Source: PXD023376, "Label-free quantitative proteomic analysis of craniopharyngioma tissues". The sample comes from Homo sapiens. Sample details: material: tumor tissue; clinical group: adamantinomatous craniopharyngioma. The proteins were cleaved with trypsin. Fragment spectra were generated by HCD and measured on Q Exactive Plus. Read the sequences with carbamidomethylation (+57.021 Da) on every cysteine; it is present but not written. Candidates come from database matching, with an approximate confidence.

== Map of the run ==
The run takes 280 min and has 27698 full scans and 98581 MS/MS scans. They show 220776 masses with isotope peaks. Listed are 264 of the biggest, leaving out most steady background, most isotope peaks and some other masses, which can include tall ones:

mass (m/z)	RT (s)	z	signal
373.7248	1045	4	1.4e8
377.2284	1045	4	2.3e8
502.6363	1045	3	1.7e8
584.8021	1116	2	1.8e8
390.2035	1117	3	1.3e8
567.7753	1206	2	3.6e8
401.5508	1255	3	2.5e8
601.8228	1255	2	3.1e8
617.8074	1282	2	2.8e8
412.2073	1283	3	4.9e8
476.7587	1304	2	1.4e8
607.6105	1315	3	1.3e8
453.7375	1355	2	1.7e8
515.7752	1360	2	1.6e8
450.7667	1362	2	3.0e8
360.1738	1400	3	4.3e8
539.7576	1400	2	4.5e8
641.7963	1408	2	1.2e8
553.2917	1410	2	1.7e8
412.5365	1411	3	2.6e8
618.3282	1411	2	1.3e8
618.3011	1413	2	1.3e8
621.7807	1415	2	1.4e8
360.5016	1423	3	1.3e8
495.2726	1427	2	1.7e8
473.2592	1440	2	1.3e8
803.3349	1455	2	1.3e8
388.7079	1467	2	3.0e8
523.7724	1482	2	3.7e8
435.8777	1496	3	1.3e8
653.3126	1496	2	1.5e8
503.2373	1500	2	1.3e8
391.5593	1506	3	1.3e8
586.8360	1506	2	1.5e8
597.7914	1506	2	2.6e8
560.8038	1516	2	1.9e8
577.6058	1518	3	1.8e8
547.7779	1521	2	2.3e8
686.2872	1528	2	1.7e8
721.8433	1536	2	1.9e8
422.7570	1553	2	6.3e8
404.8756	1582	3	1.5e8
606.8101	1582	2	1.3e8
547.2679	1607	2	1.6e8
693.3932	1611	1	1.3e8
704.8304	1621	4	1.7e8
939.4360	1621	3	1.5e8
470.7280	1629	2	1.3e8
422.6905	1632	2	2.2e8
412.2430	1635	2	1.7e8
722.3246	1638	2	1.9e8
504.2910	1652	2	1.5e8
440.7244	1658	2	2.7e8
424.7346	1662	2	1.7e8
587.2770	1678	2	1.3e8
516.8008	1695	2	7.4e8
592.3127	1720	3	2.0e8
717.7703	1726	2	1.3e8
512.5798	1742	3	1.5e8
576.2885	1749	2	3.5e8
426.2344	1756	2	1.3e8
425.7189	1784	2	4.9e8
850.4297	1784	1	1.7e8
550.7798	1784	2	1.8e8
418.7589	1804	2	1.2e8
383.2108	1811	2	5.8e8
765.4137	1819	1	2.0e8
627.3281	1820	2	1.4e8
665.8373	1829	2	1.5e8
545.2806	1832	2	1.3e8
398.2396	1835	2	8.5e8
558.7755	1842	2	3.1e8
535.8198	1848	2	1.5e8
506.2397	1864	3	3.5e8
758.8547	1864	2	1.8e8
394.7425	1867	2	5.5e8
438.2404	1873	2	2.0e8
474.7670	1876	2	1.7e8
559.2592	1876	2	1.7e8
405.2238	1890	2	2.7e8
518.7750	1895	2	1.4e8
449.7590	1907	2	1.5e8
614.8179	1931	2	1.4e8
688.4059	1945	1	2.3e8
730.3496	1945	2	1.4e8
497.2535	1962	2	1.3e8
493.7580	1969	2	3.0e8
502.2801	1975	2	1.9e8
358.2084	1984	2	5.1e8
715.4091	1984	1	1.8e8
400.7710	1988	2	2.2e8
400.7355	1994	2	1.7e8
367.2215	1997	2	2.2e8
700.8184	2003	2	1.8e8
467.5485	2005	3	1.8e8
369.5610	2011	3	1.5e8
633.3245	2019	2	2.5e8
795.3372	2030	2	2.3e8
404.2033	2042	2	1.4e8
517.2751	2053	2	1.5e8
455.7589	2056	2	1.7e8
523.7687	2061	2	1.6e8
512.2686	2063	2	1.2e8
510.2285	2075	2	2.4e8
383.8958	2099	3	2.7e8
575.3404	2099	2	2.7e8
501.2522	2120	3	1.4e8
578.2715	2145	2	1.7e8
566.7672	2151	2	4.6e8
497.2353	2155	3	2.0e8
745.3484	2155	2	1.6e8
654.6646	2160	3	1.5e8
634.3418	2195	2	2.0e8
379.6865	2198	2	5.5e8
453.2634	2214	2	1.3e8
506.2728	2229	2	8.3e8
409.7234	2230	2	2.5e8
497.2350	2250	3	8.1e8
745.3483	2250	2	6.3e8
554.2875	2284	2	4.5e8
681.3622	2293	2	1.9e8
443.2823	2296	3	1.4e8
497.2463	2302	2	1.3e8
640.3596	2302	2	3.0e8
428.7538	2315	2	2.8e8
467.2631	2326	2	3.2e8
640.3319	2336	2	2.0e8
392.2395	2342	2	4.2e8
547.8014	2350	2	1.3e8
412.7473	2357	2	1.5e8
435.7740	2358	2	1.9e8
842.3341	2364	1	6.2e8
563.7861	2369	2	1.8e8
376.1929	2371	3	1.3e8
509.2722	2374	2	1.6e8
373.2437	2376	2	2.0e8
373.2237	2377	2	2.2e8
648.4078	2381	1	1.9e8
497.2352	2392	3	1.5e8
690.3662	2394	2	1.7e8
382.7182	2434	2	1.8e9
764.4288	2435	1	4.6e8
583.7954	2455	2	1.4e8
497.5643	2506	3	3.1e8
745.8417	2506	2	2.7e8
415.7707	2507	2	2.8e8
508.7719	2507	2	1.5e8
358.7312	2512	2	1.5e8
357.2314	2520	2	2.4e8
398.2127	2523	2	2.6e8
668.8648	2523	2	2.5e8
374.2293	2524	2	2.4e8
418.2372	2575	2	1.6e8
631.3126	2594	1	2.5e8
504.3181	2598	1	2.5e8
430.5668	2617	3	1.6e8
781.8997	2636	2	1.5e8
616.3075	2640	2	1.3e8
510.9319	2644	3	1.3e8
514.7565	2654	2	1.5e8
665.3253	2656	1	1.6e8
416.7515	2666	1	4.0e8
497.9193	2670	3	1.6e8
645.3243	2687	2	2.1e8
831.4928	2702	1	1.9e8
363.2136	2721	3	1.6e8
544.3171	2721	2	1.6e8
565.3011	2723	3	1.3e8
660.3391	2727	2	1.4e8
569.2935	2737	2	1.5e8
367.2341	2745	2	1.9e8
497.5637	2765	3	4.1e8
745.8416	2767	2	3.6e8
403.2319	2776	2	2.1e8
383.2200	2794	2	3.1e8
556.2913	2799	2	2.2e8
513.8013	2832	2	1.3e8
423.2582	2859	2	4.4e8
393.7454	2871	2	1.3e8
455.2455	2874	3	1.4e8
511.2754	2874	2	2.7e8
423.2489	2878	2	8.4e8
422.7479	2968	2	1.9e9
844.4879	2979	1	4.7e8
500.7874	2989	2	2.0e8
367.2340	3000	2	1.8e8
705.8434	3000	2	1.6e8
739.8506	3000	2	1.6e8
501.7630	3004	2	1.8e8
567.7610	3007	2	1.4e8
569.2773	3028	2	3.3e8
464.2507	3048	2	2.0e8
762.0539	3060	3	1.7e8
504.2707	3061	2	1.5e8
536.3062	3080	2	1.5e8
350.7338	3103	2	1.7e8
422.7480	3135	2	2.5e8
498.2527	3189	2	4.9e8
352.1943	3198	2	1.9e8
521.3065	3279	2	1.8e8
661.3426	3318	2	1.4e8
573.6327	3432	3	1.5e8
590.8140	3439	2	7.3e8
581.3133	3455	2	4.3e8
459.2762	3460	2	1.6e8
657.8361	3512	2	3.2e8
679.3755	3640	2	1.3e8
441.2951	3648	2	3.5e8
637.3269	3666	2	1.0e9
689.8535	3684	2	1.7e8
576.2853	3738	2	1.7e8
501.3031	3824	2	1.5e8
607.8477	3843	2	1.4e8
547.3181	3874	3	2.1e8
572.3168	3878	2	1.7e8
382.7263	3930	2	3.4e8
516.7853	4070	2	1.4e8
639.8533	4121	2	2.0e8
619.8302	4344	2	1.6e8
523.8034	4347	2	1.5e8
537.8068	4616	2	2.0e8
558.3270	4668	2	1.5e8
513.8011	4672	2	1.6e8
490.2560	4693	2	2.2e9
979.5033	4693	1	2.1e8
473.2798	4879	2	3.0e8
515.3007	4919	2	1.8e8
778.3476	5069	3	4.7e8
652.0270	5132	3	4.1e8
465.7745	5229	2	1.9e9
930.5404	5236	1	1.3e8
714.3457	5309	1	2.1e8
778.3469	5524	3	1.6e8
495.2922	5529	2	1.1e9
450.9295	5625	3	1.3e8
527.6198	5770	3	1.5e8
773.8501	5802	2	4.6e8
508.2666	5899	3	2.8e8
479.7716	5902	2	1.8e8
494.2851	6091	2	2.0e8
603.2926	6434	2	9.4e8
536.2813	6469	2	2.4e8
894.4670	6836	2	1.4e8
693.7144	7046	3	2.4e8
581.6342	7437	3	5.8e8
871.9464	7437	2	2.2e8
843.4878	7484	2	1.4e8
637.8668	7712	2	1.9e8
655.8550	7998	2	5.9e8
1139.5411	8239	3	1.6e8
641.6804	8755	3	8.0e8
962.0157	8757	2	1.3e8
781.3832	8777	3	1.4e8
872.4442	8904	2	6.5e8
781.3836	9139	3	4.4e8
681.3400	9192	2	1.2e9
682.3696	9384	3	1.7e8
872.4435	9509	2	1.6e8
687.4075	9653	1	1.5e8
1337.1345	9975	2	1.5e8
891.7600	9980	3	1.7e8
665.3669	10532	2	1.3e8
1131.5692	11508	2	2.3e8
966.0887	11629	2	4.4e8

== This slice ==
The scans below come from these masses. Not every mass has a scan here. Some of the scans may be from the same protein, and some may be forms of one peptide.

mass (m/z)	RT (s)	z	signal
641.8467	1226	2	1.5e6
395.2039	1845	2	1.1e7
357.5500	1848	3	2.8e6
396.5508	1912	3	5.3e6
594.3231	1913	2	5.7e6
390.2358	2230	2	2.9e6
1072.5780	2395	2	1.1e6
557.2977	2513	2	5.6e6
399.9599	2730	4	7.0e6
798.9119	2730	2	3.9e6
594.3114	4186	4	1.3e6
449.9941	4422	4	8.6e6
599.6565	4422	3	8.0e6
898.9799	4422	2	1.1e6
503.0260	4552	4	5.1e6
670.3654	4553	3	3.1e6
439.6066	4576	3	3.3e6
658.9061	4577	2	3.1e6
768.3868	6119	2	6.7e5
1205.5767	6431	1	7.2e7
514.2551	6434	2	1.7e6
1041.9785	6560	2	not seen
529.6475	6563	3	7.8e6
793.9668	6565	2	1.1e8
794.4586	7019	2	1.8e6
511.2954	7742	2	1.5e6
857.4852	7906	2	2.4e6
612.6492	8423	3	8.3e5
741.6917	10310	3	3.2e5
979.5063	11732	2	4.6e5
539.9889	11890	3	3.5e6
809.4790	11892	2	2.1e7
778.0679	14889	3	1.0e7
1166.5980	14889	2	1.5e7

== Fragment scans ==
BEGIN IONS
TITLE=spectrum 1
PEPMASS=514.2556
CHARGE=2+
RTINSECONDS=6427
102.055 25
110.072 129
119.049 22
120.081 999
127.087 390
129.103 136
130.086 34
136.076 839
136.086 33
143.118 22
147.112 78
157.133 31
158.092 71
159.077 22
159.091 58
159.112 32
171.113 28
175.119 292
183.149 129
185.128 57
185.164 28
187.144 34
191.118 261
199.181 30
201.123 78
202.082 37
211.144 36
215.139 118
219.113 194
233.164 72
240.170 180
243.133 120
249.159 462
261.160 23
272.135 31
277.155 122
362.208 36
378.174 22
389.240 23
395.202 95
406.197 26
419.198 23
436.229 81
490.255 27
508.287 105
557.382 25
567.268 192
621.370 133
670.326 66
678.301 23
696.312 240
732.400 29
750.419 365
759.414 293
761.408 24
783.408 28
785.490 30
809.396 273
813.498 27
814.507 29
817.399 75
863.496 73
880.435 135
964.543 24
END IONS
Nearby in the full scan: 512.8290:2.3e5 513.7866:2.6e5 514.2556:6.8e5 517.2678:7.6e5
Fragment annotation: {"y1 +R": 175.119, "y3 +FN": 436.229, "y4 +M": 567.268, "y5 +E": 696.312, "y6 +L": 809.396, "y7 +A": 880.435, "b2 +FA": 219.113, "y1-NH3": 158.092, "y2-NH3": 272.135, "y5-H2O": 678.301, "a2": 191.118, "imm(E)": 102.055, "imm(F)": 120.081}
Best hit: FALEMFNR
Certainty: very high
From: Cathepsin F (CTSF, Q9UBX1)
Apparently also in the isolation window: YLELLGYR [z=2] - b2 277.155, y3 395.202, b3 406.197, y4 508.287, y5 621.370, y7 863.496

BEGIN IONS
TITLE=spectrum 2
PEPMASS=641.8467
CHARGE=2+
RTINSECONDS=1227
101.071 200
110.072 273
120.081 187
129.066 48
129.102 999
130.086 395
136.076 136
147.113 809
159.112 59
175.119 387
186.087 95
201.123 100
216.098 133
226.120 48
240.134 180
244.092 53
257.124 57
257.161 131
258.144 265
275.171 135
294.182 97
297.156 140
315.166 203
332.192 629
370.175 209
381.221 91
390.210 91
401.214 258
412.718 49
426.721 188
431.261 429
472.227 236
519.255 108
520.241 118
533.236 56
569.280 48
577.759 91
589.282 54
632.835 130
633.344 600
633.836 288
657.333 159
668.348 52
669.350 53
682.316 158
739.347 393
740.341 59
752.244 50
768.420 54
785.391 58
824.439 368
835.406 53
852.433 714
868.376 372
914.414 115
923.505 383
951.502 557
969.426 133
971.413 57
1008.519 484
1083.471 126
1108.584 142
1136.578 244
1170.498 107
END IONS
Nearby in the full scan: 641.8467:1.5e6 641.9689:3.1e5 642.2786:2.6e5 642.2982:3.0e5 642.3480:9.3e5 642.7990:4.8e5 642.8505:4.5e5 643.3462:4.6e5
Fragment annotation: {"y1 +K": 147.113, "y2 +Q": 275.171, "y3 +G": 332.192, "y4 +V": 431.261, "b5": 472.227, "b6 +P": 569.280, "b8 +P(+15.99)G": 739.347, "b8 2+": 370.175, "b9 +I": 852.433, "b9 2+": 426.721, "b10 +V": 951.502, "b11 +G": 1008.519, "b12 +Q": 1136.578, "y1-H2O": 129.102, "y1-NH3": 130.086, "y2-H2O": 257.161, "y2-NH3": 258.144, "y3-NH3": 315.166, "y12-H2O": 1108.584, "b9-NH3": 835.406, "a9": 824.439, "a10": 923.505, "p-H2O 2+": 632.835, "int GQ": 186.087, "imm(Q)": 101.071}
Best hit: RGNSGPP(+15.99)GIVGQK
Certainty: moderate
From: Collagen alpha-3(VI) chain (COL6A3, P12111), if the peptide is right

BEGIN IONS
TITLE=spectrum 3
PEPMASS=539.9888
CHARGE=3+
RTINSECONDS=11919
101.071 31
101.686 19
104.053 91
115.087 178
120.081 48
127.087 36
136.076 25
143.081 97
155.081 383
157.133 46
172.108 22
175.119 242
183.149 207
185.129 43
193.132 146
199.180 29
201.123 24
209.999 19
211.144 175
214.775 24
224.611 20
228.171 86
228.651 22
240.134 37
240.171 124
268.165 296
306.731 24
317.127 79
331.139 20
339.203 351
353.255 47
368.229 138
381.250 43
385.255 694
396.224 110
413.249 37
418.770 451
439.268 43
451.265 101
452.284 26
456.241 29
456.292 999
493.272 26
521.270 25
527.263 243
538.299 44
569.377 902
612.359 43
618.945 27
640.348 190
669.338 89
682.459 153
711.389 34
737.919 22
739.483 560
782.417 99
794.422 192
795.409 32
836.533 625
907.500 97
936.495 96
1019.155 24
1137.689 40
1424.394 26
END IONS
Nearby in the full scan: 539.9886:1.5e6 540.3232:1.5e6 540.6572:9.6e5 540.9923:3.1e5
Fragment annotation: {"y1 +R": 175.119, "y3 +PL": 385.255, "y3 2+": 193.132, "y4 +A": 456.292, "y4 2+": 228.651, "y5 +L": 569.377, "y6 +L": 682.459, "y7 +G": 739.483, "y8 +P": 836.533, "y8 2+": 418.770, "y11 +GML": 1137.689, "b2 +AA": 143.081, "b3 +P": 240.134, "b6 +LQG": 538.299, "b7 +M": 669.338, "b8 +L": 782.417, "b10 +PG": 936.495, "y3-NH3": 368.229, "y4-NH3": 439.268, "b6-NH3": 521.270, "a2": 115.087, "int PG-CO": 127.087, "int PG": 155.081, "int LA-CO": 157.133, "int PL-CO": 183.149, "int LA": 185.129, "int PL": 211.144, "int LPG": 268.165, "int QGM": 317.127, "int PLQ": 339.203, "int LPGL": 381.250, "int PLQG": 396.224, "int PGLLA": 452.284, "int PLQGM": 527.263, "int PLQGML": 640.348, "imm(Q)": 101.071, "imm(M)": 104.053}
Best hit: AAPLQGMLPGLLAPLR
Certainty: very high
From: Collagen alpha-3(VI) chain (COL6A3, P12111)

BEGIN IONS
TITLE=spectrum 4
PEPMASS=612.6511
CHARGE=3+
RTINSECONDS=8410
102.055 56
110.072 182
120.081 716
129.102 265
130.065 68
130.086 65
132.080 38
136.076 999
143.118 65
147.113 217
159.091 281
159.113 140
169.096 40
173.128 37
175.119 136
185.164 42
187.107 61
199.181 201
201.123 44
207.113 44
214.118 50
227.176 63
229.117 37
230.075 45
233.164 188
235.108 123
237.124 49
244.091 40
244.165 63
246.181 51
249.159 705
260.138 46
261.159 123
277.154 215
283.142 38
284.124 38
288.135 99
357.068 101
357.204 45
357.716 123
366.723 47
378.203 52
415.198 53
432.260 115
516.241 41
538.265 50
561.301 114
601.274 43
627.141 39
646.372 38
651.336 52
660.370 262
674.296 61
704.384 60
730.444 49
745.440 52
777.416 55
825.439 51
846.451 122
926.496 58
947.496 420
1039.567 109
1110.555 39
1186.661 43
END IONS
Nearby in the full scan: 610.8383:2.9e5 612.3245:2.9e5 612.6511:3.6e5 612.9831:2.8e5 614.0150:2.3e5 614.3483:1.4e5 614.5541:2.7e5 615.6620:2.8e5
Fragment annotation: none
Best hit: no confident match

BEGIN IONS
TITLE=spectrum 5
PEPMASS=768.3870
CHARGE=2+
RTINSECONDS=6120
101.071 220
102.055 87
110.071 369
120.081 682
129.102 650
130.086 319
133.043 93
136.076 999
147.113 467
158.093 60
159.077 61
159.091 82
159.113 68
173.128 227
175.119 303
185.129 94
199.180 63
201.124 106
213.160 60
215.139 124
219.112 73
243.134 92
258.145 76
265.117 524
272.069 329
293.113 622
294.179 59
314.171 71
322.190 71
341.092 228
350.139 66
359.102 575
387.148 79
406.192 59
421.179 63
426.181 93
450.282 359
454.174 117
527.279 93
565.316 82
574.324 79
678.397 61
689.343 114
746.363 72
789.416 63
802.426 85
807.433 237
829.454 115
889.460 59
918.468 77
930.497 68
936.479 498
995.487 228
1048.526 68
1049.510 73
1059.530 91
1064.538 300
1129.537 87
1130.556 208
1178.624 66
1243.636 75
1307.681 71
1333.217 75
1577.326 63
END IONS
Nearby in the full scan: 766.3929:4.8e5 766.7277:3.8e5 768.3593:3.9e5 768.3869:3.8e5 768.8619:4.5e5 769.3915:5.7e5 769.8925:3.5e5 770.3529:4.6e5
Fragment annotation: {"y1 +K": 147.113, "y5": 574.324, "y6 +D": 689.343, "y7 +L": 802.426, "y8 +Q": 930.497, "y9 +E": 1059.530, "y10 +A": 1130.556, "y11 +L": 1243.636, "b2 +YE": 293.113, "b3 +L": 406.192, "y1-H2O": 129.102, "y1-NH3": 130.086, "y2-H2O": 258.145, "a2": 265.117, "int ELA": 314.171, "imm(Q)": 101.071, "imm(E)": 102.055, "imm(Y)": 136.076}
Best hit: YELAEQLDNIAEK
Certainty: very high
From: Collagen alpha-3(VI) chain (COL6A3, P12111)

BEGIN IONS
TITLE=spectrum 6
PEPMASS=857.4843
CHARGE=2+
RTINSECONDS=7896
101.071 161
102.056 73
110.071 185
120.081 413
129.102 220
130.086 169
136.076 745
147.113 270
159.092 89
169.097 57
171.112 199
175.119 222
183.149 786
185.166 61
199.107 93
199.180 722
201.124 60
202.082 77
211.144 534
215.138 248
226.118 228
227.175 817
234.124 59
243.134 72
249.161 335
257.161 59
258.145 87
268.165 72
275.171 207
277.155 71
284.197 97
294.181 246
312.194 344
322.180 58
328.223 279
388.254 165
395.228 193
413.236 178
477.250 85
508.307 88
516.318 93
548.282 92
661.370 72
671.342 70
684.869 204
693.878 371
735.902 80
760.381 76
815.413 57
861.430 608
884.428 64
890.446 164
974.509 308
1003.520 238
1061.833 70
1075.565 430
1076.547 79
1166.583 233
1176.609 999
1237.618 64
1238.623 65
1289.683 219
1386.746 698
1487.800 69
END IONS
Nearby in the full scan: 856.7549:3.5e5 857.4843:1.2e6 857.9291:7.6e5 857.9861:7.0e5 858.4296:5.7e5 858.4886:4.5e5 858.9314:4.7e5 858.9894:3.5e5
Fragment annotation: {"y1 +K": 147.113, "y2 +Q": 275.171, "y3 +I": 388.254, "y4 +Q": 516.318, "y6 +S(+27.99)E": 760.381, "y7 +T": 861.430, "y8 +L": 974.509, "y9 +T": 1075.565, "y10 +T": 1176.609, "y11 +I": 1289.683, "y12 +P": 1386.746, "y12 2+": 693.878, "y13 +T": 1487.800, "b2 +LL": 227.175, "b3 +T": 328.223, "y1-H2O": 129.102, "y1-NH3": 130.086, "y2-H2O": 257.161, "y2-NH3": 258.145, "y12-H2O 2+": 684.869, "a2": 199.180, "int TP-CO": 171.112, "int PI-CO": 183.149, "int TP": 199.107, "int PI": 211.144, "int LT": 215.138, "int LTP-H2O": 294.181, "int LTP": 312.194, "int TPIT": 413.236, "imm(Q)": 101.071, "imm(E)": 102.056}
Best hit: LLTPITTLTS(+27.99)EQIQK
Certainty: high
From: Collagen alpha-3(VI) chain (COL6A3, P12111)

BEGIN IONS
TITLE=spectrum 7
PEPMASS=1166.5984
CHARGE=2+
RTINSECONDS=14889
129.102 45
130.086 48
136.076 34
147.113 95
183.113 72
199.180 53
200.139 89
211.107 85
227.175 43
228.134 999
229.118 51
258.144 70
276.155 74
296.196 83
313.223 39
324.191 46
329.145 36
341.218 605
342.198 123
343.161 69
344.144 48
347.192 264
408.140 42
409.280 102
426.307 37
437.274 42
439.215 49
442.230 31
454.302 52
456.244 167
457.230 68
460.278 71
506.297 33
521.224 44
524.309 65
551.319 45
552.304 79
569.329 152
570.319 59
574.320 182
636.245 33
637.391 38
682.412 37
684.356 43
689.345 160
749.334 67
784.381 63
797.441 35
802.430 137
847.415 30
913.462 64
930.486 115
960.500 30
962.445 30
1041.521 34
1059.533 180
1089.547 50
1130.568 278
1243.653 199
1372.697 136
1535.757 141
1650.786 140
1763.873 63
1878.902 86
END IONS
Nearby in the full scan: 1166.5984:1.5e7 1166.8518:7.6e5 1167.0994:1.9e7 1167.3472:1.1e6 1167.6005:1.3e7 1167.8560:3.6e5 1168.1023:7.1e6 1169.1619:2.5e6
Against scan 5, this peptide measures about 796.42 Da heavier. Shared peaks include that scan's y1, y5, y6, y7, y8, y9, y10 and y11. Moved by the same mass: scan 5's b2 to 1089.547 (b9 here).
Fragment annotation: {"y1 +K": 147.113, "y2 +E": 276.155, "y3 +A": 347.192, "y4 +I": 460.278, "y5 +N": 574.320, "y6 +D": 689.345, "y7 +L": 802.430, "y8 +Q": 930.486, "y9 +E": 1059.533, "y10 +A": 1130.568, "y11 +L": 1243.653, "y12 +E": 1372.697, "y13 +Y": 1535.757, "y14 +D": 1650.786, "y15 +L": 1763.873, "y16 +D": 1878.902, "b2 +LN": 228.134, "b3 +L": 341.218, "b4 +L": 454.302, "b5 +D": 569.329, "b6 +L": 682.412, "b7 +D": 797.441, "b8 +Y": 960.500, "b9 +E": 1089.547, "y1-H2O": 129.102, "y1-NH3": 130.086, "y2-H2O": 258.144, "y8-NH3": 913.462, "y9-H2O": 1041.521, "b2-NH3": 211.107, "b3-NH3": 324.191, "b4-NH3": 437.274, "b5-H2O": 551.319, "b5-NH3": 552.304, "a2": 200.139, "a3": 313.223, "a4": 426.307, "int LL-CO": 199.180, "int LL": 227.175, "int LD": 229.118, "int AEQ": 329.145, "int LDN": 343.161, "int DLD": 344.144, "int DYE": 408.140, "int LAEQ": 442.230, "int NLLD": 456.244, "int LDLD": 457.230, "int LDYE": 521.224, "imm(Y)": 136.076}
Best hit: LNLLDLDYELAEQLDNIAEK
Certainty: very high
From: Collagen alpha-3(VI) chain (COL6A3, P12111)

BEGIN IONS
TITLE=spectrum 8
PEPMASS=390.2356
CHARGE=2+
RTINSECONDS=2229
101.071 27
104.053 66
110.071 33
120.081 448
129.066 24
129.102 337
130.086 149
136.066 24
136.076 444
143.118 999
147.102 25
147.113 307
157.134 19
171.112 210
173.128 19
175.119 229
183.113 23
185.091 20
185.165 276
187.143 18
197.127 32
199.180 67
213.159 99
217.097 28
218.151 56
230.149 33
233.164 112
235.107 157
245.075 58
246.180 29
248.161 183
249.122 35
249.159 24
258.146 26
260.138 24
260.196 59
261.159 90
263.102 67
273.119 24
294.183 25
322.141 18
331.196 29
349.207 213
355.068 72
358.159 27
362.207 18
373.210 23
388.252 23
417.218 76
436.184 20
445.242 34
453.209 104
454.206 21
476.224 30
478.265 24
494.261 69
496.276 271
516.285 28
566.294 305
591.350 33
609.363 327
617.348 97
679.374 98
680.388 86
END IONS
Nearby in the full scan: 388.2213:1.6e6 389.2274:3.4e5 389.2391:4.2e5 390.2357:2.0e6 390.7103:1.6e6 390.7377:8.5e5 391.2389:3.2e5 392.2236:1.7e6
Fragment annotation: {"y1 +K": 147.113, "y2 +T": 248.161, "y3 +T": 349.207, "y4 +F": 496.276, "y5 +I": 609.363, "b2 +AV": 171.112, "y1-H2O": 129.102, "y1-NH3": 130.086, "y2-H2O": 230.149, "y3-H2O": 331.196, "y4-H2O": 478.265, "y5-H2O": 591.350, "a2": 143.118, "int VI-CO": 185.165, "int VI": 213.159, "int IF-CO": 233.164, "int FT": 249.122, "int IF": 261.159, "int IFT": 362.207, "imm(F)": 120.081}
Best hit: AVIFTTK
Certainty: very high
From: C-C motif chemokine 26 (CCL26, Q9Y258)

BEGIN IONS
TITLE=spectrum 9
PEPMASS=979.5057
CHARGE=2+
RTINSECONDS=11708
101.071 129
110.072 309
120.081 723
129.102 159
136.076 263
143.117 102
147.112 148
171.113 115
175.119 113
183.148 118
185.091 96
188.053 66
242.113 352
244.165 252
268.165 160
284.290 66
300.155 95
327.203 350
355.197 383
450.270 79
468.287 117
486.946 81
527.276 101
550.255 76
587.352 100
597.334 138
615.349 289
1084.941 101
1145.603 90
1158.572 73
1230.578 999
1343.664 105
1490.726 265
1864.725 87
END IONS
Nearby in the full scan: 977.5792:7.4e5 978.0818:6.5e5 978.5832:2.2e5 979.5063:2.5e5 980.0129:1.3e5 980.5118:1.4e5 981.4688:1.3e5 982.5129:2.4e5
Fragment annotation: {"y1 +K": 147.112, "y5": 550.255, "y11": 1230.578, "y12 +I": 1343.664, "y13 +F": 1490.726, "b2 +SP": 185.091, "b3 +G": 242.113, "b4 +I": 355.197, "b5 +I": 468.287, "b6 +F": 615.349, "y1-H2O": 129.102, "b5-H2O": 450.270, "b6-H2O": 597.334, "a4": 327.203, "a6": 587.352, "int GI-CO": 143.117, "int GI": 171.113, "int PGI": 268.165, "imm(F)": 120.081, "imm(Y)": 136.076}
Best hit: SPGIIFIPGYLSYMNGTK
Certainty: high
From: Palmitoyl-protein thioesterase ABHD10, mitochondrial (ABHD10, Q9NUJ1)

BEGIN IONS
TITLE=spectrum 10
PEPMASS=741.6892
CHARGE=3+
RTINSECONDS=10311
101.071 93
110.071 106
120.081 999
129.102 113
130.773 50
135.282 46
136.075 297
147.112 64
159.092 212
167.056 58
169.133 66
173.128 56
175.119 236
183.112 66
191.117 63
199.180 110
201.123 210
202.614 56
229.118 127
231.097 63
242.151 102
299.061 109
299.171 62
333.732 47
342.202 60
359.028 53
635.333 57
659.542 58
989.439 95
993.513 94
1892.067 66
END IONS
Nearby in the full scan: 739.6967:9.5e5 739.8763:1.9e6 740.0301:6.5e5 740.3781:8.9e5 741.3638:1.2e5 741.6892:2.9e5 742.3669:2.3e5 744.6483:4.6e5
Fragment annotation: none
Best hit: no reliable match

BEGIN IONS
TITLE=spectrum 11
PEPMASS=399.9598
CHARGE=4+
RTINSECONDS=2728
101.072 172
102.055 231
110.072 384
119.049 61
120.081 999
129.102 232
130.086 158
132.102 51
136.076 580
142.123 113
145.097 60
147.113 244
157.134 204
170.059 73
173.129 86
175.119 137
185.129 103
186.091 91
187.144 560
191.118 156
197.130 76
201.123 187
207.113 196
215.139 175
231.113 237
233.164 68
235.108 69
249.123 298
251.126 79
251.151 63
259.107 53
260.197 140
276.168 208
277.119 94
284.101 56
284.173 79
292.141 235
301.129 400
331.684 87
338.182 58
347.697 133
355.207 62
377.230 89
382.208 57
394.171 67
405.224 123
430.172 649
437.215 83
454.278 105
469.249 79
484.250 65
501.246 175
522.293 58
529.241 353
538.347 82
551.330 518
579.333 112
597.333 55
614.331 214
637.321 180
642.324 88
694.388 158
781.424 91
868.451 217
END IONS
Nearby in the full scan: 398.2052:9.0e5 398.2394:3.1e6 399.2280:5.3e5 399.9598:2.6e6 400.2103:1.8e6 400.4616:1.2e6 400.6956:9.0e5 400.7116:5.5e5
Fragment annotation: {"y1 +K": 147.113, "y2 +I": 260.197, "y4 +GH": 454.278, "y5 +P": 551.330, "y5 2+": 276.168, "b2 +YH": 301.129, "b3 +E": 430.172, "b4 +V": 529.241, "b5 +L": 642.324, "y1-H2O": 129.102, "y1-NH3": 130.086, "y6-H2O 2+": 331.684, "y8-H2O 2+": 469.249, "a4": 501.246, "a5": 614.331, "int FE-CO": 249.123, "int HI": 251.151, "int FE-H2O": 259.107, "int FE": 277.119, "int PGH": 292.141, "int PGHI": 405.224, "imm(Q)": 101.072, "imm(E)": 102.055, "imm(H)": 110.072, "imm(F)": 120.081, "imm(Y)": 136.076}
Best hit: YHEVLQFEPGHIK
Certainty: very high
From: Platelet-derived growth factor D (PDGFD, Q9GZP0)
Apparently also in the isolation window: LTISSPLEAHK [z=3] - b2 215.139, y2 284.173, y3 355.207, y4 484.250, y5 597.333, y6 694.388, y7 781.424, y8 868.451

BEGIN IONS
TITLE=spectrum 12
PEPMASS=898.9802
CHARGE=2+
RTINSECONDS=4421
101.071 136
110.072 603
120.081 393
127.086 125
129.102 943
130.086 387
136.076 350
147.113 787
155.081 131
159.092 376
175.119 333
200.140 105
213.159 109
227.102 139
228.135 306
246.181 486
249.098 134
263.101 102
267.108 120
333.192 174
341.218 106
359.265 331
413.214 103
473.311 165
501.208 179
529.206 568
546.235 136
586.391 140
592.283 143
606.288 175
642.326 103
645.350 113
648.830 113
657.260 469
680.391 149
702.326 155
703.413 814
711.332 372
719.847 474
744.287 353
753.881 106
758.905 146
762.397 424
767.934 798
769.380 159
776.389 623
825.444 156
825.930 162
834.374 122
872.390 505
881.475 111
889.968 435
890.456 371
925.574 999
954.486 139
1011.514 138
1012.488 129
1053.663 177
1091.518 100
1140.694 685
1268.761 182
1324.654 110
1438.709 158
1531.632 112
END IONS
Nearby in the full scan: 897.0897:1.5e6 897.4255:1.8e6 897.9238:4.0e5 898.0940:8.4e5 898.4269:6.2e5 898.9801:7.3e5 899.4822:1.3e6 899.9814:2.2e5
Fragment annotation: {"y1 +K": 147.113, "y2 +V": 246.181, "y3 +L": 359.265, "y4 +N": 473.311, "y5 +L": 586.391, "y8 +PEI": 925.574, "y9 +K": 1053.663, "y10 +S": 1140.694, "y11 +Q": 1268.761, "y12 2+ +H": 703.413, "y13 2+ +E": 767.934, "y14 2+ +D": 825.444, "b2 +FD": 263.101, "b4 +EH": 529.206, "b5 +Q": 657.260, "b6 +S": 744.287, "b7 +K": 872.390, "b10 2+ +PEI": 606.288, "b11 +L": 1324.654, "b12 +N": 1438.709, "b12 2+": 719.847, "b13 2+ +L": 776.389, "b14 2+ +V": 825.930, "y1-H2O": 129.102, "y1-NH3": 130.086, "b12-NH3 2+": 711.332, "a4": 501.208, "p-H2O 2+": 889.968, "p-NH3 2+": 890.456, "int LN-CO": 200.140, "int LV": 213.159, "int PE": 227.102, "int LN": 228.135, "int EH-H2O": 249.098, "int EH": 267.108, "int ILN": 341.218, "imm(Q)": 101.071, "imm(H)": 110.072, "imm(F)": 120.081}
Best hit: FDEHQSKPEILNLVK
Certainty: very high
From: Collagen alpha-3(VI) chain (COL6A3, P12111)

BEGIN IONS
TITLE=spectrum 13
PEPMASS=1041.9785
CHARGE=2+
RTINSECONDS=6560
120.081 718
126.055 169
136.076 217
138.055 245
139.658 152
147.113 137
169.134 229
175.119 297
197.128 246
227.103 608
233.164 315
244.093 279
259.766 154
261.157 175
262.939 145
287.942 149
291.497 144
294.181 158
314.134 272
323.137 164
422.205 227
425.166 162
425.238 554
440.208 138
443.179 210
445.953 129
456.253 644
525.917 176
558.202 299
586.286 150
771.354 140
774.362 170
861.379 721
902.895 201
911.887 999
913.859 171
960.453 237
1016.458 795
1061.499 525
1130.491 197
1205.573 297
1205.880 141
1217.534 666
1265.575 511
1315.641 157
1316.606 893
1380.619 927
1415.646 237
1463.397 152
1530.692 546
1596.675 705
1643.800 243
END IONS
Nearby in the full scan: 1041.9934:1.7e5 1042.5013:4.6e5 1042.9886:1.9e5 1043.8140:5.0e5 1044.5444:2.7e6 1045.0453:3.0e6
Fragment annotation: {"y1 +R": 175.119, "y4 +PSP": 456.253, "y7 +CGT": 774.362, "y8 +S": 861.379, "y9 +V": 960.453, "y10 +T": 1061.499, "y12 +GF": 1265.575, "y13 +N(+0.98)": 1380.619, "y15 +SE": 1596.675, "y17 2+ +PE": 911.887, "b2 +FL": 261.157, "y17-H2O 2+": 902.895, "a2": 233.164, "int PE": 227.103, "int PES": 314.134, "int PESEN(+0.98)": 558.202, "imm(F)": 120.081}
Best hit: FLPESEN(+0.98)GFTVSCGTPSPR
Certainty: very high
From: Signal peptide, CUB and EGF-like domain-containing protein 3 (SCUBE3, Q8IX30)

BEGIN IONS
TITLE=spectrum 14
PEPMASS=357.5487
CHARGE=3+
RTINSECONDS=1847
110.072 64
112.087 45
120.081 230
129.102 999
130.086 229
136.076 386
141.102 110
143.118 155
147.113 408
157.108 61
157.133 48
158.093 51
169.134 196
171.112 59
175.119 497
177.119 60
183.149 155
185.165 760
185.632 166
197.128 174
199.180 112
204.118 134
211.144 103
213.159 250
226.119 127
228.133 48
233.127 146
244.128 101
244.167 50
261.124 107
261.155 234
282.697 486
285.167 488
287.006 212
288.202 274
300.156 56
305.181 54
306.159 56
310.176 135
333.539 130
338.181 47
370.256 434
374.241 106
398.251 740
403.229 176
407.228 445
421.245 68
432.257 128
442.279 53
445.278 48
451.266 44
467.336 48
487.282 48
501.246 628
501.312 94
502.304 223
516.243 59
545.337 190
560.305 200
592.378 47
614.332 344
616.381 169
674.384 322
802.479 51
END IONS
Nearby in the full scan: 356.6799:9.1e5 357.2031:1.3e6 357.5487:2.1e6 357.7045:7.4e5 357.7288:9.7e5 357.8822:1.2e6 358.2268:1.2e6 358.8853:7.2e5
Fragment annotation: {"y1 +K": 147.113, "y2 +N": 261.155, "y3 +I": 374.241, "y4 +A": 445.278, "y5 +D": 560.305, "b2 +RQ": 285.167, "b3 +I": 398.251, "y1-H2O": 129.102, "y1-NH3": 130.086, "y2-NH3": 244.128, "a3": 370.256, "int IDA": 300.156, "imm(R-NH3)": 112.087}
Best hit: RQIIDAINK
Certainty: very high
From: Collagen alpha-3(VI) chain (COL6A3, P12111)

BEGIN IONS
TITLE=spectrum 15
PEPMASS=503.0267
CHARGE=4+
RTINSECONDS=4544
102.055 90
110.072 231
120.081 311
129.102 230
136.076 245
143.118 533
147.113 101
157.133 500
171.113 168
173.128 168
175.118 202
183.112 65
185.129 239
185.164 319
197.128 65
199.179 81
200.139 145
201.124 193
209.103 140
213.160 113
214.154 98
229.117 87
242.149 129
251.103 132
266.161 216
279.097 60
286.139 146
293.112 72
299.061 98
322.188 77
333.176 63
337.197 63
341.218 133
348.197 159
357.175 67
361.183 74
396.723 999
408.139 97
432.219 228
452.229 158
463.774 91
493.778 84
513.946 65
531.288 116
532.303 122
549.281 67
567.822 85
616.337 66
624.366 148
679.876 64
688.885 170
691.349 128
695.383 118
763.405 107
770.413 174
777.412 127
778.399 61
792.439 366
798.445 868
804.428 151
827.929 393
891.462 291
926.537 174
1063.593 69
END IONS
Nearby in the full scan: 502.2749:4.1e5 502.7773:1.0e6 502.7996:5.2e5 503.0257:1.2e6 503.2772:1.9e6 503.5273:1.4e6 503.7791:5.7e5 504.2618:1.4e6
Fragment annotation: {"y1 +R": 175.118, "y3 +GE": 361.183, "y4 +A": 432.219, "y5 +V": 531.288, "y8 +PGL": 798.445, "y9 +K": 926.537, "y9 2+": 463.774, "y10 +H": 1063.593, "y10 2+": 532.303, "y11 2+ +A": 567.822, "y12 2+ +L": 624.366, "y13 2+ +E": 688.885, "y14 2+ +Y": 770.413, "y14 3+": 513.946, "y15 2+ +D": 827.929, "b2 +LA": 185.129, "b3 +G": 242.149, "y13-H2O 2+": 679.876, "a2": 157.133, "a3": 214.154, "int GLD": 286.139, "int LAH": 322.188, "int AHK": 337.197, "int GLVA": 341.218, "int AGLD": 357.175, "int DYE": 408.139, "imm(E)": 102.055, "imm(H)": 110.072, "imm(Y)": 136.076}
Best hit: LAGLDYELAHKPGLVAGER
Certainty: very high
From: Signal peptide, CUB and EGF-like domain-containing protein 3 (SCUBE3, Q8IX30)

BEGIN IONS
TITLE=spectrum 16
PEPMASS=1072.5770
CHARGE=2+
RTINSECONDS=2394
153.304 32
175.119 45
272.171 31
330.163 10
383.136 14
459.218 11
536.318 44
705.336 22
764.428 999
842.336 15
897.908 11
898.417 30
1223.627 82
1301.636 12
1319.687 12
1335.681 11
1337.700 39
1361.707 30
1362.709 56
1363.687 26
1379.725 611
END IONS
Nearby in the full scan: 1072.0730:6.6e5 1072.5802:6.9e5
Fragment annotation: none
Best hit: no reliable match

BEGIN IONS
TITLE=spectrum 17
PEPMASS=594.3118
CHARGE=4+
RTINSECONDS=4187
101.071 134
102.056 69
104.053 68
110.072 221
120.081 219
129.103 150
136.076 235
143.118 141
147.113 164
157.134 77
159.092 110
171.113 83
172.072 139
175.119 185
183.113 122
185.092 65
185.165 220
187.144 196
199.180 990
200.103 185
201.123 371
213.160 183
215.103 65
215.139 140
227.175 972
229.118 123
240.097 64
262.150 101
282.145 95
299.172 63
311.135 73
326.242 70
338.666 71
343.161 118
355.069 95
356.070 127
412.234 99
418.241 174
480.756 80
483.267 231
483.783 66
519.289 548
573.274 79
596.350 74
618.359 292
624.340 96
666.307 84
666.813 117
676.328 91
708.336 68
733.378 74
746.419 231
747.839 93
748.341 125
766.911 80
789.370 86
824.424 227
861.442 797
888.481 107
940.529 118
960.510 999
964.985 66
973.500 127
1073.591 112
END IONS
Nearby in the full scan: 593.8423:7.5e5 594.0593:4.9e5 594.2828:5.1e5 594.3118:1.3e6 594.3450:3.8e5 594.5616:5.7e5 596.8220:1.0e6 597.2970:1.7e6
Fragment annotation: none
Best hit: unidentified

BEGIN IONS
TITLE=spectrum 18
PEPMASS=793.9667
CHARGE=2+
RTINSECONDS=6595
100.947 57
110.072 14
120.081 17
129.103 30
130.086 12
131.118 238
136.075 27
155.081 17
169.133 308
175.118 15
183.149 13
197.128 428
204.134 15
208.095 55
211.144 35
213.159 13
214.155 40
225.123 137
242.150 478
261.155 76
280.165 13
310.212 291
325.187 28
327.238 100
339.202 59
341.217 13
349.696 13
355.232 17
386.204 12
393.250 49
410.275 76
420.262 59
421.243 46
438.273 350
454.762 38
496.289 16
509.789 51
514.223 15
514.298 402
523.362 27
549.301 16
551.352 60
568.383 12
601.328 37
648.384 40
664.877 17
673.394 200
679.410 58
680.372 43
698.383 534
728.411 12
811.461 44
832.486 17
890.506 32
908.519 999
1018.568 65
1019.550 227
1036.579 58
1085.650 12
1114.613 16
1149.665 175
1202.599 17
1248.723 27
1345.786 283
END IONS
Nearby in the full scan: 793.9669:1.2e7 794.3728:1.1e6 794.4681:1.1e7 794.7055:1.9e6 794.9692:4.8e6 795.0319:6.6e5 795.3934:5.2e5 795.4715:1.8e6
Fragment annotation: {"y2 +GK": 204.134, "y3 +G": 261.155, "y6 +PGV": 514.298, "y7 +S": 601.328, "y8 +P": 698.383, "y8 2+": 349.696, "y9 +L": 811.461, "y10 +P": 908.519, "y10 2+": 454.762, "y11 +Q": 1036.579, "y12 +L": 1149.665, "y13 +V": 1248.723, "y14 +P": 1345.786, "y14 2+": 673.394, "b2 +LQ": 242.150, "b3 +P": 339.202, "b4 +V": 438.273, "b5 +L": 551.352, "b6 +Q": 679.410, "y1-H2O": 129.103, "y1-NH3": 130.086, "y8-H2O": 680.372, "y10-H2O": 890.506, "y11-H2O": 1018.568, "y11-NH3": 1019.550, "y11-H2O 2+": 509.789, "y14-NH3 2+": 664.877, "y15-H2O 2+": 728.411, "b2-NH3": 225.123, "b4-H2O": 420.262, "b4-NH3": 421.243, "a2": 214.155, "a4": 410.275, "a5": 523.362, "int PG": 155.081, "int PV-CO": 169.133, "int PL-CO": 183.149, "int PV": 197.128, "int PL": 211.144, "int VL": 213.159, "int PVL": 310.212, "int QPV": 325.187, "int VLQ": 341.217, "int PLPSPG": 549.301}
Best hit: LQPVLQPLPSPGVGGK
Certainty: very high
From: Collagen alpha-3(VI) chain (COL6A3, P12111)

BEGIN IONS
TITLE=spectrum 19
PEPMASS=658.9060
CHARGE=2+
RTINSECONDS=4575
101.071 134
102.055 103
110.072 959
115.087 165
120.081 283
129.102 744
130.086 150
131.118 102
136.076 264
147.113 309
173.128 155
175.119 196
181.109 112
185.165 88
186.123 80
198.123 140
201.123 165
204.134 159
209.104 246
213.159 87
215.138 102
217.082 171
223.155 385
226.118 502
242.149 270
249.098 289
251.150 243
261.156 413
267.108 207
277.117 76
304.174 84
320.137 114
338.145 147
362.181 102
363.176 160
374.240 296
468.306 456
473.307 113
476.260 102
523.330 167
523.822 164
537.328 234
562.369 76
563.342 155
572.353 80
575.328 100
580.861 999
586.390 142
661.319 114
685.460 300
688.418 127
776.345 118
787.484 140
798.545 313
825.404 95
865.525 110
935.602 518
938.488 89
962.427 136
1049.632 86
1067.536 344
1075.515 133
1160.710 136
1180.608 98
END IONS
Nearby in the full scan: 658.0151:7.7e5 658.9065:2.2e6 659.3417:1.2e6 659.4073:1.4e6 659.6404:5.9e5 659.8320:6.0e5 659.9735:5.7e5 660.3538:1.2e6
Fragment annotation: {"y1 +K": 147.113, "y2 +G": 204.134, "y3 +G": 261.156, "y4 +L": 374.240, "y5 +V": 473.307, "y6 +L": 586.390, "y7 +V": 685.460, "y8 +L": 798.545, "y9 +H": 935.602, "y9 2+": 468.306, "y11 +PQ": 1160.710, "y11 2+": 580.861, "y1-NH3": 130.086, "y2-H2O": 186.123, "y10-NH3 2+": 523.822, "y11-NH3 2+": 572.353, "a2": 129.102, "int LV-CO": 185.165, "int PQ-CO": 198.123, "int LV": 213.159, "int HL-CO": 223.155, "int PQ": 226.118, "int HL": 251.150, "int PQH": 363.176, "int PQHL": 476.260, "int PQHLV": 575.328, "int PQHLVL": 688.418, "imm(Q)": 101.071, "imm(H)": 110.072}
Best hit: GVPQHLVLVLGGK
Certainty: very high
From: Collagen alpha-3(VI) chain (COL6A3, P12111)

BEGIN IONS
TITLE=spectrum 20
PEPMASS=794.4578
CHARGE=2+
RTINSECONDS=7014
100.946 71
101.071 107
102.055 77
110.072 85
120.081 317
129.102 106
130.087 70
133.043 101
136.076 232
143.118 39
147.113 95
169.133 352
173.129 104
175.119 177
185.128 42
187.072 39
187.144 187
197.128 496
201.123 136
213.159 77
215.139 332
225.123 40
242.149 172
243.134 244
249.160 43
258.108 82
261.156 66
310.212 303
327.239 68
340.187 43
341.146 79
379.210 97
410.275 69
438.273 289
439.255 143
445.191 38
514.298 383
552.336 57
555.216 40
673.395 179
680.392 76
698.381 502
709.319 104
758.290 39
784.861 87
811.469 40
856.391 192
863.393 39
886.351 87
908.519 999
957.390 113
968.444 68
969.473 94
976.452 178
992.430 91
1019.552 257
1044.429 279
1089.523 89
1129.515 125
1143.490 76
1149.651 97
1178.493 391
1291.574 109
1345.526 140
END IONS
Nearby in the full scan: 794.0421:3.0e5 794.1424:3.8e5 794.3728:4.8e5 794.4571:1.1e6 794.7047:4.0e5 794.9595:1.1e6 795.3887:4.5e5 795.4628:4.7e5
Relative to scan 18, the neutral mass is about 0.98 Da heavier. Recurring here: that scan's y3, y6, y8, y9, y10, y12 and y14 2+. Shifted by that mass: that scan's b2 to 243.134, b3 to 340.187, b4 to 439.255, b5 to 552.336, b6 to 680.392.
Fragment annotation: {"y1 +K": 147.113, "y3 +GG": 261.156, "y6 +PGV": 514.298, "y8 +PS": 698.381, "y9 +L": 811.469, "y10 +P": 908.519, "y12 +LQ": 1149.651, "y14 2+ +PV": 673.395, "b2 +LQ(+0.98)": 243.134, "b3 +P": 340.187, "b4 +V": 439.255, "b5 +L": 552.336, "b6 +Q": 680.392, "y1-H2O": 129.102, "y1-NH3": 130.087, "y11-NH3": 1019.552, "b2-H2O": 225.123, "a2": 215.139, "int PVL": 310.212, "int PVLQ": 438.273, "imm(Q)": 101.071}
Best hit: LQ(+0.98)PVLQPLPSPGVGGK
Certainty: very high
From: Collagen alpha-3(VI) chain (COL6A3, P12111)

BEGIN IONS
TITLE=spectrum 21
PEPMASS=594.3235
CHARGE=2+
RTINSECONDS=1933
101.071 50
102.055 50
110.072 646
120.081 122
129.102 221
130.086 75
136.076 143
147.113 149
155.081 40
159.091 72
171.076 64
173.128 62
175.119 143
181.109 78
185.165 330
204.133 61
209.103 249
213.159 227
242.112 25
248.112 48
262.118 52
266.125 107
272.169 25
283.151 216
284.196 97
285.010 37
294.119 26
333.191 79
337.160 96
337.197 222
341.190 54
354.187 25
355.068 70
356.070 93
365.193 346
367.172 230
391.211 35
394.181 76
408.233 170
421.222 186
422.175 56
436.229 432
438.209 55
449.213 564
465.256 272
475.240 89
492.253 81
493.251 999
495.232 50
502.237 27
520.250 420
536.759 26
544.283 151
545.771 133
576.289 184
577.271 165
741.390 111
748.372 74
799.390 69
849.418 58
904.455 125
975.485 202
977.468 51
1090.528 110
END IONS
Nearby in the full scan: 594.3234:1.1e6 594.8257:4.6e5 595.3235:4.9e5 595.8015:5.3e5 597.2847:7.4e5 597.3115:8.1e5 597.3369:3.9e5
Fragment annotation: {"y1 +K": 147.113, "y2 +G": 204.133, "y3 +H": 341.190, "y7": 741.390, "y8 +Y": 904.455, "y9 +A": 975.485, "b2 +VL": 213.159, "b3 +A": 284.196, "y1-H2O": 129.102, "y1-NH3": 130.086, "a2": 185.165, "int GLHG": 365.193, "imm(E)": 102.055, "imm(H)": 110.072, "imm(Y)": 136.076}
Best hit: VLAYTEGLHGK
Certainty: very high
From: Neurobeachin (NBEA, Q8NFP9)

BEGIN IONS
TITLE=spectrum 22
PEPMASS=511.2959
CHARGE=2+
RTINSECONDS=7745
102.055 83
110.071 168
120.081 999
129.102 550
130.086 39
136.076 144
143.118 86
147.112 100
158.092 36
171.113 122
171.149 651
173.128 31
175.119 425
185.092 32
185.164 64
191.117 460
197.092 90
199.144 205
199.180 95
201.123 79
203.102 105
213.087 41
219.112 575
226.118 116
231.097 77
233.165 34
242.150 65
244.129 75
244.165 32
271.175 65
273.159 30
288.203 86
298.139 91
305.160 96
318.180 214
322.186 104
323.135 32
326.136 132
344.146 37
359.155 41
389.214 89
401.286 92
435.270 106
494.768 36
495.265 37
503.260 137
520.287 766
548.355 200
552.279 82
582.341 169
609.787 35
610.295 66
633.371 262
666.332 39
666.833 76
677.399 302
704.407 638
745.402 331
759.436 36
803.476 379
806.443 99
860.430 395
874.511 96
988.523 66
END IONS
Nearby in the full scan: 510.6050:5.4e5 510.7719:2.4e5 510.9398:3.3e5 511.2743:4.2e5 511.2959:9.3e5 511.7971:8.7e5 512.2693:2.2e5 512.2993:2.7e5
Fragment annotation: {"y1 +R": 175.119, "y2 +F": 322.186, "y4 +PT": 520.287, "y5 +I": 633.371, "y6 +A": 704.407, "y7 +V": 803.476, "y8 +A": 874.511, "b2 +FA": 219.112, "b3 +V": 318.180, "b4 +A": 389.214, "y1-NH3": 158.092, "y2-NH3": 305.160, "y4-NH3": 503.260, "a2": 191.117, "int AV-CO": 143.118, "int AV": 171.113, "int AVA": 242.150, "imm(F)": 120.081}
Best hit: FAVAIPTFR
Certainty: very high
From: Collagen alpha-3(VI) chain (COL6A3, P12111)

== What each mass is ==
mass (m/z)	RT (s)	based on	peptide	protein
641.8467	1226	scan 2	RGNSGPP(+15.99)GIVGQK (uncertain)	COL6A3, if the peptide is right
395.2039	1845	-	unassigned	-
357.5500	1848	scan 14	RQIIDAINK	COL6A3
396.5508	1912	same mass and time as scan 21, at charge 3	VLAYTEGLHGK	NBEA
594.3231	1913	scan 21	VLAYTEGLHGK	NBEA
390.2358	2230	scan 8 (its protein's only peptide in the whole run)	AVIFTTK	CCL26 (rests on one peptide)
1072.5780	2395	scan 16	unassigned	-
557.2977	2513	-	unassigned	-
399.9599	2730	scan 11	YHEVLQFEPGHIK	PDGFD
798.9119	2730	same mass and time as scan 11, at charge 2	YHEVLQFEPGHIK	PDGFD
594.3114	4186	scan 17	unassigned	-
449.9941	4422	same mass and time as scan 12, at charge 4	FDEHQSKPEILNLVK	COL6A3
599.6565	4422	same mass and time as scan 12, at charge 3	FDEHQSKPEILNLVK	COL6A3
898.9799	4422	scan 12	FDEHQSKPEILNLVK	COL6A3
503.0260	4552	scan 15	LAGLDYELAHKPGLVAGER	SCUBE3
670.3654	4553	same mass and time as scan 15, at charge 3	LAGLDYELAHKPGLVAGER	SCUBE3
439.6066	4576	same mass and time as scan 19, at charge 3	GVPQHLVLVLGGK	COL6A3
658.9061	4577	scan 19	GVPQHLVLVLGGK	COL6A3
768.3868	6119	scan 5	YELAEQLDNIAEK	COL6A3
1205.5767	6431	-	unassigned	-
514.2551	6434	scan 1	FALEMFNR	CTSF
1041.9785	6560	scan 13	FLPESEN(+0.98)GFTVSCGTPSPR	SCUBE3
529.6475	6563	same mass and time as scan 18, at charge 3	LQPVLQPLPSPGVGGK	COL6A3
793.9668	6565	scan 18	LQPVLQPLPSPGVGGK	COL6A3
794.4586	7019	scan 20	LQ(+0.98)PVLQPLPSPGVGGK	COL6A3
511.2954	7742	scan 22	FAVAIPTFR	COL6A3
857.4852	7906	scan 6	LLTPITTLTS(+27.99)EQIQK	COL6A3
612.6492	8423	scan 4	unassigned	-
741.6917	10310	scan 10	unassigned	-
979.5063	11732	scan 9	SPGIIFIPGYLSYMNGTK	ABHD10
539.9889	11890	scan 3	AAPLQGMLPGLLAPLR	COL6A3
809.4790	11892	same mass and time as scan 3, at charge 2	AAPLQGMLPGLLAPLR	COL6A3
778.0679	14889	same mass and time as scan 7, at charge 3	LNLLDLDYELAEQLDNIAEK	COL6A3
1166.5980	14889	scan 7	LNLLDLDYELAEQLDNIAEK	COL6A3

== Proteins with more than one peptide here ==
- Scans 3, 5, 6, 7, 12, 14, 18, 19, 20 and 22: 9 peptides of Collagen alpha-3(VI) chain (COL6A3, P12111). These scans cover residues 610-625, 890-904, 1184-1192, 1216-1231, 1404-1418, 1539-1551, 1700-1708 and 2008-2027 of its 3177 residues. Scan 2 may belong here too.
- Scans 13 and 15: 2 peptides of Signal peptide, CUB and EGF-like domain-containing protein 3 (SCUBE3, Q8IX30). These scans cover residues 435-453 and 600-618 of its 993 residues.